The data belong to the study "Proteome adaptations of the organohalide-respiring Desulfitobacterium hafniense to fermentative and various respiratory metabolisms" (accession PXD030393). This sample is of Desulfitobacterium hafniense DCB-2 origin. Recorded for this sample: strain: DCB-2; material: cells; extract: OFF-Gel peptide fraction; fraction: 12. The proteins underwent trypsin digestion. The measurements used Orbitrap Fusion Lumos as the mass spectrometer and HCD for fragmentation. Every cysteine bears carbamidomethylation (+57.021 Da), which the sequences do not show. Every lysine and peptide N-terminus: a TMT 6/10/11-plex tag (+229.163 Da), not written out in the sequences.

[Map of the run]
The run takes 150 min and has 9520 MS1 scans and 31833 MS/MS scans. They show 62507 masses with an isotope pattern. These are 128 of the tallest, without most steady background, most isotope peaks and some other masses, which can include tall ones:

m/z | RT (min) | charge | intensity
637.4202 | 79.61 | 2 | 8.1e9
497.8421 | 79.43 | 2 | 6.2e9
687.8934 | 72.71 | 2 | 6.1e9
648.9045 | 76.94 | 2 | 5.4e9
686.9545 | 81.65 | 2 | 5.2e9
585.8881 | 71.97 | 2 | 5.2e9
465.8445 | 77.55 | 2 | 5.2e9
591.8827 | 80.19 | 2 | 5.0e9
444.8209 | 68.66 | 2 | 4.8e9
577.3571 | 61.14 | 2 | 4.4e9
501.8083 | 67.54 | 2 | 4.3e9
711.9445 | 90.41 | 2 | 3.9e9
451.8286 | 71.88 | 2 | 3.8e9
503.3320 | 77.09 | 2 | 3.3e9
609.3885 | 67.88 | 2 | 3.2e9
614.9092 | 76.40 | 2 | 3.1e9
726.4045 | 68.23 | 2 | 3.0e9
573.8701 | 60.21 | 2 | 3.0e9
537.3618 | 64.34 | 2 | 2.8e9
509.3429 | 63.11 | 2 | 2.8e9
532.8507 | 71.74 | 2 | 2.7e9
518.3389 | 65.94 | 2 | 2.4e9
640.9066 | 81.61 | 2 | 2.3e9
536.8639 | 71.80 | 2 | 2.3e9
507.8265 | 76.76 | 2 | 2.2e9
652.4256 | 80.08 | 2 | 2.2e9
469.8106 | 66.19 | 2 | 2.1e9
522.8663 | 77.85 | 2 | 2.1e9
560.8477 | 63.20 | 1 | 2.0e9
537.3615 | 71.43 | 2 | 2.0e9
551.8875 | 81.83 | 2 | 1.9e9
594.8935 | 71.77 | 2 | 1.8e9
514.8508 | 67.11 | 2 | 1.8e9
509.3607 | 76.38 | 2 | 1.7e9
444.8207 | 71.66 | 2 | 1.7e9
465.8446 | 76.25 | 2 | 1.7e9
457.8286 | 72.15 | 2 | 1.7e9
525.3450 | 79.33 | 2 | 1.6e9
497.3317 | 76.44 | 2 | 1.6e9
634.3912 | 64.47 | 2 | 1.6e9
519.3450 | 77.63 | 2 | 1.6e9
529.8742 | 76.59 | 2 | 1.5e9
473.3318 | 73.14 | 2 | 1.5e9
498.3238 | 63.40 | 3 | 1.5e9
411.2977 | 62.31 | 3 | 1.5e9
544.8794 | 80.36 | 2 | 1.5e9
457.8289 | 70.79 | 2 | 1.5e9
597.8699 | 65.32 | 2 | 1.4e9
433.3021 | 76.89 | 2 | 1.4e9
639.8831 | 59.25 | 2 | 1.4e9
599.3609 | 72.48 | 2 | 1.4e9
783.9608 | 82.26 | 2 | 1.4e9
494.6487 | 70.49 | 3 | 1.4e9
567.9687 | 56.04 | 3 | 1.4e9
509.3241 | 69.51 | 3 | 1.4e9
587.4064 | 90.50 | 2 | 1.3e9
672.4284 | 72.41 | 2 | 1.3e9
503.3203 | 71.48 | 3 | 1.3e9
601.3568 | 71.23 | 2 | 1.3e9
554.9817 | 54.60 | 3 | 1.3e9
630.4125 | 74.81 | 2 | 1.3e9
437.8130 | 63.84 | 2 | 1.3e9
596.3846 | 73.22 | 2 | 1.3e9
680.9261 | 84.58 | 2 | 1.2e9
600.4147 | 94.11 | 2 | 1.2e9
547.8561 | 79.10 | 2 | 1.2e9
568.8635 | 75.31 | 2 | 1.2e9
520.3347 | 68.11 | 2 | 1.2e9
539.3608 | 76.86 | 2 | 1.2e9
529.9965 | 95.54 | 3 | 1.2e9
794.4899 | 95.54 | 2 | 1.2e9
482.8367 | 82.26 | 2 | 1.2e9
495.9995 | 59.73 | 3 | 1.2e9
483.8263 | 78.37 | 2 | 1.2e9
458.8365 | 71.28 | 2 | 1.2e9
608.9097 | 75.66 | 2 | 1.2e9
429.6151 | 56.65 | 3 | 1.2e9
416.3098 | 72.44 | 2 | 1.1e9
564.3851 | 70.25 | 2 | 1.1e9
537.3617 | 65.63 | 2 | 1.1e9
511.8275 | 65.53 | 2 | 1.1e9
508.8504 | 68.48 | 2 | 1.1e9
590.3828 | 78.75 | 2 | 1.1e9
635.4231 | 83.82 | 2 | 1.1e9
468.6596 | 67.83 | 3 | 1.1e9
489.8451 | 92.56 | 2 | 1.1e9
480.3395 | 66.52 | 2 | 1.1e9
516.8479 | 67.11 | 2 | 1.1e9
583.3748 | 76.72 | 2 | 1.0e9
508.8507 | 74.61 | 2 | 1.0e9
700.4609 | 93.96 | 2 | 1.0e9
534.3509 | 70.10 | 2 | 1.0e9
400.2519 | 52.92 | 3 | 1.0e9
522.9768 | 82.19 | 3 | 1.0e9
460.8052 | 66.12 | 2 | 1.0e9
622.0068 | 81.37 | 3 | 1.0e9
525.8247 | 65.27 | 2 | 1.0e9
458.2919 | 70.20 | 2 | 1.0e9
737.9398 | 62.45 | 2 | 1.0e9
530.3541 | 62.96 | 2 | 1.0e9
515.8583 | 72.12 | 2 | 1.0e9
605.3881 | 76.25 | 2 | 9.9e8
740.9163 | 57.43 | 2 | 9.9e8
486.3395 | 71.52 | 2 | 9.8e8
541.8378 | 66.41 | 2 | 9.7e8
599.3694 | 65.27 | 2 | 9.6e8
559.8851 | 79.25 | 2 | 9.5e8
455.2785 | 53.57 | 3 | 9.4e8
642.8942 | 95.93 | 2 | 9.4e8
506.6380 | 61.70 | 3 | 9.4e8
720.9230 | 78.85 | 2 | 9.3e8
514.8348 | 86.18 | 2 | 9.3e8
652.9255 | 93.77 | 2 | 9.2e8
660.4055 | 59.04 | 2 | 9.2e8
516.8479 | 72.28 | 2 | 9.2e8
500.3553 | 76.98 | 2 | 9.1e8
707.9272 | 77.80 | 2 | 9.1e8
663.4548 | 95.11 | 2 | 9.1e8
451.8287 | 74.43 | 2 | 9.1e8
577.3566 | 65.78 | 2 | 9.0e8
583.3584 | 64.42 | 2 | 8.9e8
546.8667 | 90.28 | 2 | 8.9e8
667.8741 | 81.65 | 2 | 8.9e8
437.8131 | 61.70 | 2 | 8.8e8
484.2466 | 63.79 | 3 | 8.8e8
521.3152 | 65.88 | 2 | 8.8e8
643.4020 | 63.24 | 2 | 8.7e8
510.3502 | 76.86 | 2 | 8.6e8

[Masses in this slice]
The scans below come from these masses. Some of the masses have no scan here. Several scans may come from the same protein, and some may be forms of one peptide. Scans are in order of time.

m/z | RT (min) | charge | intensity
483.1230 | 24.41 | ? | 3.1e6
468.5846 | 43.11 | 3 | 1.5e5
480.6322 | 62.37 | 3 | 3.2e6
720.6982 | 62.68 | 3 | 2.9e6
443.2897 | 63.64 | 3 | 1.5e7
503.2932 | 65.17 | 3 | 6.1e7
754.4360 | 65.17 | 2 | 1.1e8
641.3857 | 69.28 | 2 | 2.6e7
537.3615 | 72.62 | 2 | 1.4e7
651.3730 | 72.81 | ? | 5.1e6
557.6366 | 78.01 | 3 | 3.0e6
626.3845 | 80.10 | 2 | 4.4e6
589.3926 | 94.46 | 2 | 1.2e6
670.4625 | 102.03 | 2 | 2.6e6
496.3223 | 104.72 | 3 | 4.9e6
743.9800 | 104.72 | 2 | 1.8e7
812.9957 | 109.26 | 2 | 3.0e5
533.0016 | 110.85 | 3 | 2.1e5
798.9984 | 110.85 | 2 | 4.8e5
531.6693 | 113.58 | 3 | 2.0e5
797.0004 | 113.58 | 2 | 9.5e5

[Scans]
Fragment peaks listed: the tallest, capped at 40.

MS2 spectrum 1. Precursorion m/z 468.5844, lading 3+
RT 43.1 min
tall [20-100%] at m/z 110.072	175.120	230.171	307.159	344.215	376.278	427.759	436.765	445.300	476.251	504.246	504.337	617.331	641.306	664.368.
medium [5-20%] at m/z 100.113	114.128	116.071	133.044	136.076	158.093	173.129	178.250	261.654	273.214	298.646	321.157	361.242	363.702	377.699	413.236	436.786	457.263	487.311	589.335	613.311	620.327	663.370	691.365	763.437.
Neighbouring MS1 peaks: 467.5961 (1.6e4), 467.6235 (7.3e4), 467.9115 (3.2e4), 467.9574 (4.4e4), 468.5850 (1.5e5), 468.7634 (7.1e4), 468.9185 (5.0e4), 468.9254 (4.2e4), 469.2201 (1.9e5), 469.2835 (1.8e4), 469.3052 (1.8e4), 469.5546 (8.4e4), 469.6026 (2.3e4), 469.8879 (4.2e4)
Putative IDs: {"NCHVCQK": "99%"}
Protein: Thioredoxin domain protein (Dhaf_4889, B8G0E7)
Assigned peaks: imm. H at 110.072 | imm. C(cam) at 133.044 | intact tag at 230.171 | b3 2+ at 321.157 | b1 at 344.215 | y1 at 376.278 | a2 at 476.251 | y2-NH3 at 487.311 | b2 at 504.246 | y2 at 504.337 | a3 at 613.311 | b3 at 641.306 | y3 at 664.368 | y4 at 763.437

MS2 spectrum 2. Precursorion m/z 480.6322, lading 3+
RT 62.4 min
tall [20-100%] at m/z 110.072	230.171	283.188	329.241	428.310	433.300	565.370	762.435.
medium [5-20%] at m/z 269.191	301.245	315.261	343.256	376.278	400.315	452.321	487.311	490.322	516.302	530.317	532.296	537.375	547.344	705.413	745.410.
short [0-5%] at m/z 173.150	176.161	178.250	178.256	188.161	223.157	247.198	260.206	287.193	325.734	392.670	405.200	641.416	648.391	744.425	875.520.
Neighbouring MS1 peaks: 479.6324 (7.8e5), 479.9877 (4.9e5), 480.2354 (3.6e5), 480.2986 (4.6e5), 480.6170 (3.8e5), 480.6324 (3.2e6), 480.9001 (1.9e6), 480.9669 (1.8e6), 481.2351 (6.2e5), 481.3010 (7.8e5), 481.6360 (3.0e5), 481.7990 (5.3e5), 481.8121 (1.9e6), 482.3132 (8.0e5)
Putative IDs: {"VVHIGGTNGK": "99%"}
Protein: tetrahydrofolate synthase (Dhaf_4360, B8FVG3)
Assigned peaks: imm. H at 110.072 | intact tag at 230.171 | b3 2+ at 283.188 | a1 at 301.245 | b1 at 329.241 | y1 at 376.278 | a2 at 400.315 | b2 at 428.310 | y2 at 433.300 | y3-NH3 at 530.317 | a3 at 537.375 | y3 at 547.344 | b3 at 565.370 | y4 at 648.391 | y5 at 705.413 | y6-H2O at 744.425 | y6-NH3 at 745.410 | y6 at 762.435 | y7 at 875.520

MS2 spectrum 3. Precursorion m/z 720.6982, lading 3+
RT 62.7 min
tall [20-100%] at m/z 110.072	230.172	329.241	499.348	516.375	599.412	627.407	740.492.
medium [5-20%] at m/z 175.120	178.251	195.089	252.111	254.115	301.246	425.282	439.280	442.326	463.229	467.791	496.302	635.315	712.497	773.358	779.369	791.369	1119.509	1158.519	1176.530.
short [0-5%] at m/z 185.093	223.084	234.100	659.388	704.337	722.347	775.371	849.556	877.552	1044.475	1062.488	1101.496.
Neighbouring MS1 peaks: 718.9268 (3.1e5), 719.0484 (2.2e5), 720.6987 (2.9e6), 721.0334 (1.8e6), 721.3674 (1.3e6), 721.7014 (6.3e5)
Putative IDs: none found

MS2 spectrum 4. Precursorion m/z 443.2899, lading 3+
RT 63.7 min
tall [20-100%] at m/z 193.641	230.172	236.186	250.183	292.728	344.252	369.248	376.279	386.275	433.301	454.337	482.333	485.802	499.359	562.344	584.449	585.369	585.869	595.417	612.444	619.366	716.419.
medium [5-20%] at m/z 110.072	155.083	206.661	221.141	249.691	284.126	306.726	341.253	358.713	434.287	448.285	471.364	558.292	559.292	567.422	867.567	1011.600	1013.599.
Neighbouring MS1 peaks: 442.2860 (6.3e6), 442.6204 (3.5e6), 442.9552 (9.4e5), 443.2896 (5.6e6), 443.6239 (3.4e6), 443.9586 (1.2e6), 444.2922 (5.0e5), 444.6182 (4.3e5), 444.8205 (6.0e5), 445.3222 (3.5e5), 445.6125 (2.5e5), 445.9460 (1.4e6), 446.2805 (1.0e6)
Putative IDs: unidentified

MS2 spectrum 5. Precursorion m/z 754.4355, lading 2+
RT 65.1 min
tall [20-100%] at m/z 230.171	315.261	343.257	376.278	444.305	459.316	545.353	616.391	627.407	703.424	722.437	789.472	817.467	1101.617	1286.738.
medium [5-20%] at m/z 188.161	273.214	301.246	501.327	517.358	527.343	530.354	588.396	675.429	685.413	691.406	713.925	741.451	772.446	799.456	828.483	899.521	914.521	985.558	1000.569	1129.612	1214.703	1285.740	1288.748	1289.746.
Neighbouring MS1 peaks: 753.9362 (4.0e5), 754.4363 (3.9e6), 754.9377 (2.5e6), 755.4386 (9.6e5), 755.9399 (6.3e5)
Putative IDs: {"LTTASNPAM(ox)K": "99%"}
Protein: 60 kDa inner membrane insertion protein (Dhaf_4959, B8G0L5)
Assigned peaks: intact tag at 230.171 | a1 at 315.261 | b1 at 343.257 | y1 at 376.278 | b2 at 444.305 | y2-CH4SO at 459.316 | a3 at 517.358 | b3-H2O at 527.343 | y3-CH4SO at 530.354 | b3 at 545.353 | a4 at 588.396 | b4 at 616.391 | y4-CH4SO at 627.407 | a5 at 675.429 | b5-H2O at 685.413 | y4 at 691.406 | b5 at 703.424 | precursor-CH4SO 2+ at 722.437 | y5-CH4SO at 741.451 | a6 at 789.472 | b6-H2O at 799.456 | b6 at 817.467 | y6-CH4SO at 828.483 | y7-CH4SO at 899.521 | b7 at 914.521 | b8 at 985.558 | y8-CH4SO at 1000.569 | y9-CH4SO at 1101.617

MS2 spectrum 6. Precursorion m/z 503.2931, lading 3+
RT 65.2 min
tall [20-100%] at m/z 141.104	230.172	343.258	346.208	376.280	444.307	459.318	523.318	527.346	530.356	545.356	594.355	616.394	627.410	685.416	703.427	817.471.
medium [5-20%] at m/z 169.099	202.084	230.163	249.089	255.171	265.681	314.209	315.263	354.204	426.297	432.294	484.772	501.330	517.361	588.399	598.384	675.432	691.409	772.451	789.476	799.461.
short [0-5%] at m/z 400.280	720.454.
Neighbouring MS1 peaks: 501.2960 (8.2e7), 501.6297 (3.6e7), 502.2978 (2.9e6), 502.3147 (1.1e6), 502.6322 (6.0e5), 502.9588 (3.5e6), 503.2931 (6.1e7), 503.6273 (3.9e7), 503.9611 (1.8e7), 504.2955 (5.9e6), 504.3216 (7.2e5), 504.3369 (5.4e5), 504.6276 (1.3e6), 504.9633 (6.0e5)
Same neutral mass as scan 5, at another charge and at about the same time. Recurring here: that scan's b1, b2, b3, b4, b5, b6, y1 and y4.
Putative IDs: {"LTTASNPAM(ox)K": "99%"}
Protein: 60 kDa inner membrane insertion protein (Dhaf_4959, B8G0L5)
Assigned peaks: internal PA-CO at 141.104 | internal PA at 169.099 | internal SN at 202.084 | intact tag at 230.172 | y4-CH4SO 2+ at 314.209 | a1 at 315.263 | b1 at 343.258 | y4 2+ at 346.208 | y1 at 376.280 | b2-H2O at 426.297 | b2 at 444.307 | y2-CH4SO at 459.318 | a3 at 517.361 | y2 at 523.318 | b3-H2O at 527.346 | y3-CH4SO at 530.356 | b3 at 545.356 | a4 at 588.399 | y3 at 594.355 | b4-H2O at 598.384 | b4 at 616.394 | y4-CH4SO at 627.410 | a5 at 675.432 | b5-H2O at 685.416 | y4 at 691.409 | b5 at 703.427 | a6 at 789.476 | b6-H2O at 799.461 | b6 at 817.471

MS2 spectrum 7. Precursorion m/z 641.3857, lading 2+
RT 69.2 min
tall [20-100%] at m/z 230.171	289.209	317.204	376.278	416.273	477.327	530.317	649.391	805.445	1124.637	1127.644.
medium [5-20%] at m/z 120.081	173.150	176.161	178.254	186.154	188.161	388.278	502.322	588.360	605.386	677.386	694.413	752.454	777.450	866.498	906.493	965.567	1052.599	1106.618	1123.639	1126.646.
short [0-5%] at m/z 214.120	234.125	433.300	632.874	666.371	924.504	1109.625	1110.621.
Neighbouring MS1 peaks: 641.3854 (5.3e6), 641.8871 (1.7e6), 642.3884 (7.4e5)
Putative IDs: {"SVNFQTK": "99%"}
Protein: Peptidoglycan-binding LysM (Dhaf_2273, B8FSU3)
Assigned peaks: imm. F at 120.081 | internal VN at 214.120 | intact tag at 230.171 | a1 at 289.209 | b1 at 317.204 | y1 at 376.278 | a2 at 388.278 | b2 at 416.273 | y2 at 477.327 | a3 at 502.322 | b3 at 530.317 | y3-NH3 at 588.360 | y3 at 605.386 | precursor-NH3 2+ at 632.874 | a4 at 649.391 | b4 at 677.386 | y4 at 752.454 | a5 at 777.450 | b5 at 805.445 | y5 at 866.498 | b6 at 906.493 | y6 at 965.567

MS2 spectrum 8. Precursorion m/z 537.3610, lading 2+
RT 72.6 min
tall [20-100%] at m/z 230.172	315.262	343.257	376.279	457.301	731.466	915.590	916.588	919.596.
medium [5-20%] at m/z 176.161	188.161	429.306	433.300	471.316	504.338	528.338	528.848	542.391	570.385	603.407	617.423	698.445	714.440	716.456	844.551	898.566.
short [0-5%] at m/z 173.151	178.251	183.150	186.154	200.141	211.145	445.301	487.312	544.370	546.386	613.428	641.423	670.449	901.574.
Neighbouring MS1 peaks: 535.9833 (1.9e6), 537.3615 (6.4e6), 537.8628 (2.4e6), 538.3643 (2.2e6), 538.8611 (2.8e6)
Putative IDs: {"LGGIGAK": "85%"}
Protein: ATP-dependent 6-phosphofructokinase (pfkA, B8FUE2)
Assigned peaks: intact tag at 230.172 | a1 at 315.262 | b1 at 343.257 | y1 at 376.279 | a3 at 429.306 | b3 at 457.301 | y3-NH3 at 487.312 | y3 at 504.338 | precursor-NH3 2+ at 528.848 | a4 at 542.391 | b4 at 570.385 | y4 at 617.423 | a6 at 670.449 | b6 at 698.445 | y6-NH3 at 714.440 | y6 at 731.466

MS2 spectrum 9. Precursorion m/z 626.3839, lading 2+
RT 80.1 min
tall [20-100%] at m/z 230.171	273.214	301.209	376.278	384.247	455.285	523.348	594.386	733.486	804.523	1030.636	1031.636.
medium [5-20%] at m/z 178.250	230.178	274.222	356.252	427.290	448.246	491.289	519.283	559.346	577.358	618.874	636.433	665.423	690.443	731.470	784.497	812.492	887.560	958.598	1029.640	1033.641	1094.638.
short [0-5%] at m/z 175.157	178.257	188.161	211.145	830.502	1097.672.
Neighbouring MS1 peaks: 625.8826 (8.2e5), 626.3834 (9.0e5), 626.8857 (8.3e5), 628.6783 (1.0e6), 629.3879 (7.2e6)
Putative IDs: {"AM(ox)APLFK": "99%"}
Protein: 4Fe-4S ferredoxin-type domain-containing protein (Dhaf_2860, B8FXG4)
Assigned peaks: intact tag at 230.171 | a1 at 273.214 | b1 at 301.209 | y1 at 376.278 | b2-CH4SO at 384.247 | b2 at 448.246 | b3-CH4SO at 455.285 | a3 at 491.289 | b3 at 519.283 | y2 at 523.348 | precursor-CH4SO 2+ at 594.386 | y3 at 636.433 | b5-CH4SO at 665.423 | y4 at 733.486 | y5 at 804.523 | b6-CH4SO at 812.492 | y6-CH4SO at 887.560

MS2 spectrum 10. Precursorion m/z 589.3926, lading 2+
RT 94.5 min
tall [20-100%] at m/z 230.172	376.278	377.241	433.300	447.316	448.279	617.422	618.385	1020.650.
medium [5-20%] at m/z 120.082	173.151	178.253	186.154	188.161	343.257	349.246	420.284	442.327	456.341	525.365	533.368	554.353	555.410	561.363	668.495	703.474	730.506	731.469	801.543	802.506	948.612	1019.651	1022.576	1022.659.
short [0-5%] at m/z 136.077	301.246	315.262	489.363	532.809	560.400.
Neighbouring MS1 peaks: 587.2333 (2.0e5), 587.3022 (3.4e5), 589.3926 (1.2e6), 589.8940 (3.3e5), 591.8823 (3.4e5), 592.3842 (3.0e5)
Putative IDs: {"AFLLGAK": "20%", "FALLGAK": "5%"}
The order of two neighbouring residues is in doubt.
Protein: serine-type D-Ala-D-Ala carboxypeptidase (Dhaf_3668, B8FQZ8), if the peptide is right
Assigned peaks (first sequence): imm. F at 120.082 | intact tag at 230.172 | y1 at 376.278 | a2 at 420.284 | y2 at 447.316 | b2 at 448.279 | a3 at 533.368 | b3 at 561.363 | y4 at 617.422 | a5 at 703.474 | y5 at 730.506 | b5 at 731.469 | b6 at 802.506

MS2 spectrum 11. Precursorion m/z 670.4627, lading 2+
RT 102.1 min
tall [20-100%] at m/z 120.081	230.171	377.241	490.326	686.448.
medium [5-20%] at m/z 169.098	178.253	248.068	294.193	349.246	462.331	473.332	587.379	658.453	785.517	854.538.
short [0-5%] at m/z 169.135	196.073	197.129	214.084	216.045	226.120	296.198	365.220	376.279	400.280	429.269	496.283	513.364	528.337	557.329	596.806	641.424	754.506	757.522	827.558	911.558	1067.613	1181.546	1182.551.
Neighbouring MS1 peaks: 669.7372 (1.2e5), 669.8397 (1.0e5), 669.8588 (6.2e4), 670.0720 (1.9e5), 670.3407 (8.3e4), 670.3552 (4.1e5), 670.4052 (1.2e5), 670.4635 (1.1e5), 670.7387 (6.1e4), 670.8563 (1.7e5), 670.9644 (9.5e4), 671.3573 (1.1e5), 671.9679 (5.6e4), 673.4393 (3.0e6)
Putative IDs: {"LGIQIIPK": "90%"}
Protein: Extracellular solute-binding protein family 5 (Dhaf_2550, B8FV68)
Assigned peaks: intact tag at 230.171 | y1 at 376.279 | b2 at 400.280 | y2 at 473.332 | b3 at 513.364 | b4 at 641.424 | b5 at 754.506 | y5 at 827.558

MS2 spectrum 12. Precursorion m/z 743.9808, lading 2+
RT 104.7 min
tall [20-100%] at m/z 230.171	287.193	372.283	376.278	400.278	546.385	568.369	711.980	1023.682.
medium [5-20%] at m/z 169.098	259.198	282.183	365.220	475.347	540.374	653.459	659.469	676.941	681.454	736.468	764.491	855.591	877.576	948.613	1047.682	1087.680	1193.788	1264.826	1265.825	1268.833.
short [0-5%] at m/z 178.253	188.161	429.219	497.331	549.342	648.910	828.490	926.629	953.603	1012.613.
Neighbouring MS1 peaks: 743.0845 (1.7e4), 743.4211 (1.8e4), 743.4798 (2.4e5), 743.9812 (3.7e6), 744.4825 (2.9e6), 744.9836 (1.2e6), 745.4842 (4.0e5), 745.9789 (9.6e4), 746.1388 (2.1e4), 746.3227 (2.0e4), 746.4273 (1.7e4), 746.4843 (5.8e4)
Putative IDs: {"GLPALM(ox)LAVK": "99%"}
Protein: MazG family protein (Dhaf_0134, B8FZC0)
Assigned peaks: internal PA at 169.098 | intact tag at 230.171 | a1 at 259.198 | internal LPA at 282.183 | b1 at 287.193 | a2 at 372.283 | y1 at 376.278 | b2 at 400.278 | internal PALM(ox) at 429.219 | y2 at 475.347 | b3 at 497.331 | a4 at 540.374 | y3 at 546.385 | b4 at 568.369 | a5 at 653.459 | y4 at 659.469 | b5 at 681.454 | precursor-CH4SO 2+ at 711.980 | b6-CH4SO at 764.491 | b6 at 828.490 | y6-CH4SO at 855.591 | b7-CH4SO at 877.576 | y7-CH4SO at 926.629 | b8-CH4SO at 948.613 | b8 at 1012.613 | y8-CH4SO at 1023.682 | b9-CH4SO at 1047.682 | y8 at 1087.680

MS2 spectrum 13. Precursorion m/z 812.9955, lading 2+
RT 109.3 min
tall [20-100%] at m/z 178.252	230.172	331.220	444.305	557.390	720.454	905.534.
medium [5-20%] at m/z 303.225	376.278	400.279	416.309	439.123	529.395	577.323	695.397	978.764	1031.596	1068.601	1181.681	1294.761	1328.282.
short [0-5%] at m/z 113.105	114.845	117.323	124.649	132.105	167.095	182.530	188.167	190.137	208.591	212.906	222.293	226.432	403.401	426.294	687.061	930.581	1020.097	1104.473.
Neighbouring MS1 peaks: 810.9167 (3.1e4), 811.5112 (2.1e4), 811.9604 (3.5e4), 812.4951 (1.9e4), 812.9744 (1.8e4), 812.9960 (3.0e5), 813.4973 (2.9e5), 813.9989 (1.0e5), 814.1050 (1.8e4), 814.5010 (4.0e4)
Putative IDs: {"TLIYPLTW(diox)K": "90%"}
Protein: 60 kDa inner membrane insertion protein (Dhaf_4959, B8G0L5)
Assigned peaks: intact tag at 230.172 | a1 at 303.225 | b1 at 331.220 | y1 at 376.278 | a2 at 416.309 | b2-H2O at 426.294 | b2 at 444.305 | a3 at 529.395 | b3 at 557.390 | y2-NH3 at 577.323 | y3 at 695.397 | b4 at 720.454 | y5 at 905.534 | y6 at 1068.601 | y7 at 1181.681 | y8 at 1294.761

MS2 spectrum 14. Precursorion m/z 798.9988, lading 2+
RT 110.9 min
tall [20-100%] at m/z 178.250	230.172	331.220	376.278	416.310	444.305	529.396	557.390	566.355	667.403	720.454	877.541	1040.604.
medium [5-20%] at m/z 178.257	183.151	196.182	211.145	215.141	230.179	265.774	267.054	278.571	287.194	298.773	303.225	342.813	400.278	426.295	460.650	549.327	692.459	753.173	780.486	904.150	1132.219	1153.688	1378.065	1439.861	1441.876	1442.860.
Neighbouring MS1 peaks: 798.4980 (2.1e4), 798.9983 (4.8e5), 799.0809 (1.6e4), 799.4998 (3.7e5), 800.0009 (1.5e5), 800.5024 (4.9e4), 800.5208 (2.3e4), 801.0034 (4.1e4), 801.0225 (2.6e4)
Compared with scan 13, this peptide measures about 27.99 Da lighter. The peaks in common include scan 13's b1, b2, b3, b4 and y1. Moved by the same mass: that scan's y3 to 667.403, y5 to 877.541, y6 to 1040.604, y7 to 1153.688.
Putative IDs: {"TLIYPLTW(kyn)K": "90%"}
Protein: 60 kDa inner membrane insertion protein (Dhaf_4959, B8G0L5)
Assigned peaks: internal PL-CO at 183.151 | internal PL at 211.145 | internal LT at 215.141 | intact tag at 230.172 | a1 at 303.225 | b1 at 331.220 | y1 at 376.278 | a2 at 416.310 | b2-H2O at 426.295 | b2 at 444.305 | a3 at 529.396 | y2-NH3 at 549.327 | b3 at 557.390 | y2 at 566.355 | y3 at 667.403 | a4 at 692.459 | b4 at 720.454 | y4 at 780.486 | y5 at 877.541 | y6 at 1040.604 | y7 at 1153.688

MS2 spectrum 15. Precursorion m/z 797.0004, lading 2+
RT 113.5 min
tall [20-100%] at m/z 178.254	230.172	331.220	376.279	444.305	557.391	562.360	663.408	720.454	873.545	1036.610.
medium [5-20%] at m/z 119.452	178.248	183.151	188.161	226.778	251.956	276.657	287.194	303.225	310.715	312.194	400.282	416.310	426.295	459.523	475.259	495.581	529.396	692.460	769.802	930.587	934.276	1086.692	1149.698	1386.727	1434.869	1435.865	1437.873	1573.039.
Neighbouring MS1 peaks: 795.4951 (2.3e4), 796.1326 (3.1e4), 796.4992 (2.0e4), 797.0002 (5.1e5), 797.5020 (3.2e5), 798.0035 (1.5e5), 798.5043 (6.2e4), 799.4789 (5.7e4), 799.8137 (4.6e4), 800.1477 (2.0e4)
Against scan 14, this peptide measures about 4.00 Da lighter. Shared peaks include that scan's b1, b2, b3, b4 and y1. Moved by the same mass: that scan's y2 to 562.360, y3 to 663.408, y5 to 873.545, y6 to 1036.610, y7 to 1149.698.
Putative IDs: {"TLIYPLTWK": "99%"}
Protein: 60 kDa inner membrane insertion protein (Dhaf_4959, B8G0L5)
Assigned peaks: intact tag at 230.172 | a1 at 303.225 | internal PLT at 312.194 | b1 at 331.220 | y1 at 376.279 | a2 at 416.310 | b2-H2O at 426.295 | b2 at 444.305 | internal YPLT at 475.259 | a3 at 529.396 | b3 at 557.391 | y2 at 562.360 | y3 at 663.408 | a4 at 692.460 | b4 at 720.454 | y5 at 873.545 | b6 at 930.587 | y6 at 1036.610 | y7 at 1149.698

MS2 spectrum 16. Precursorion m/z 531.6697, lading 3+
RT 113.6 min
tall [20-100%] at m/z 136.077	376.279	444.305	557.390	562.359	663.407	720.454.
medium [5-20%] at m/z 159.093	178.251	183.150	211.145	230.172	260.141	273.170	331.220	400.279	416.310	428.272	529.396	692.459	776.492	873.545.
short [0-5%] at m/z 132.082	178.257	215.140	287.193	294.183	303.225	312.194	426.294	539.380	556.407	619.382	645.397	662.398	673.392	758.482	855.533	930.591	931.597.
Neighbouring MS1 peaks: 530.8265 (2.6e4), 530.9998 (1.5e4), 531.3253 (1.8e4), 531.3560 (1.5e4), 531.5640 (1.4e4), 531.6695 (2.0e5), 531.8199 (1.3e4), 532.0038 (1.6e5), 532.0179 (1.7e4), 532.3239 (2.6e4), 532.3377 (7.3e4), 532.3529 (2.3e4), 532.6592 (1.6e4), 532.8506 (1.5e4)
Same neutral mass as scan 15, at another charge and at about the same time. The peaks in common include that scan's b2, b3, b4, b6, y1, y2, y3 and y5.
Putative IDs: {"TLIYPLTWK": "99%"}
Protein: 60 kDa inner membrane insertion protein (Dhaf_4959, B8G0L5)
Assigned peaks: imm. Y at 136.077 | imm. W at 159.093 | internal PL-CO at 183.150 | internal PL at 211.145 | internal LT at 215.140 | intact tag at 230.172 | y2-NH3 2+ at 273.170 | internal PLT-H2O at 294.183 | a1 at 303.225 | internal PLT at 312.194 | b1 at 331.220 | y1 at 376.279 | a2 at 416.310 | b2-H2O at 426.294 | y5-H2O 2+ at 428.272 | b2 at 444.305 | a3 at 529.396 | b3-H2O at 539.380 | b3 at 557.390 | y2 at 562.359 | y3-H2O at 645.397 | y3 at 663.407 | a4 at 692.459 | b4 at 720.454 | y4-H2O at 758.482 | y4 at 776.492 | y5-H2O at 855.533 | y5 at 873.545 | b6 at 930.591 | b6 isotope at 931.597

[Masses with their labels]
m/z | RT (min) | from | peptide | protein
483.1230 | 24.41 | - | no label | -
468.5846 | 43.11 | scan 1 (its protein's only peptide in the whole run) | NCHVCQK | Thioredoxin domain protein (B8G0E7) (rests on one peptide)
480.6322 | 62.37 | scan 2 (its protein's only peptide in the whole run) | VVHIGGTNGK | tetrahydrofolate synthase (B8FVG3) (rests on one peptide)
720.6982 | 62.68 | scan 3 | no label | -
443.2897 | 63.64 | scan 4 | no label | -
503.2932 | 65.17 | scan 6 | LTTASNPAM(ox)K | 60 kDa inner membrane insertion protein (B8G0L5)
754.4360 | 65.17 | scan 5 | LTTASNPAM(ox)K | 60 kDa inner membrane insertion protein (B8G0L5)
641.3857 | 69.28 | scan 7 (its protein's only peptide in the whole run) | SVNFQTK | Peptidoglycan-binding LysM (B8FSU3) (rests on one peptide)
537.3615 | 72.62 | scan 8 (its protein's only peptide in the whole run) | LGGIGAK | pfkA (rests on one peptide)
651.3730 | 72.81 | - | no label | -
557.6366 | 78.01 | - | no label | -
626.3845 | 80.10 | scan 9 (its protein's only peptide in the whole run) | AM(ox)APLFK | 4Fe-4S ferredoxin-type domain-containing protein (B8FXG4) (rests on one peptide)
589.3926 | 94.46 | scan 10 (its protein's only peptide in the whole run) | AFLLGAK (only a guess) | serine-type D-Ala-D-Ala carboxypeptidase (B8FQZ8), if the peptide is right (rests on one peptide)
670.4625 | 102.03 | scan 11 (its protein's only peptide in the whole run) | LGIQIIPK | Extracellular solute-binding protein family 5 (B8FV68) (rests on one peptide)
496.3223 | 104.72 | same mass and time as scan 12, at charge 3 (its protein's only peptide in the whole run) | GLPALM(ox)LAVK | MazG family protein (B8FZC0) (rests on one peptide)
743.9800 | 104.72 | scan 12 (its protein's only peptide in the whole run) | GLPALM(ox)LAVK | MazG family protein (B8FZC0) (rests on one peptide)
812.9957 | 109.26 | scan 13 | TLIYPLTW(diox)K | 60 kDa inner membrane insertion protein (B8G0L5)
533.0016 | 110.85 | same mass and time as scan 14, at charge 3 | TLIYPLTW(kyn)K | 60 kDa inner membrane insertion protein (B8G0L5)
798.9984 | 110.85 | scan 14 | TLIYPLTW(kyn)K | 60 kDa inner membrane insertion protein (B8G0L5)
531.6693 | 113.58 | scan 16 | TLIYPLTWK | 60 kDa inner membrane insertion protein (B8G0L5)
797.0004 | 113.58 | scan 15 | TLIYPLTWK | 60 kDa inner membrane insertion protein (B8G0L5)

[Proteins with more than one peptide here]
- Scans 5, 6, 13, 14, 15 and 16: 2 peptides of 60 kDa inner membrane insertion protein (Dhaf_4959, B8G0L5). These scans cover residues 40-48 and 155-164 of its 231 residues.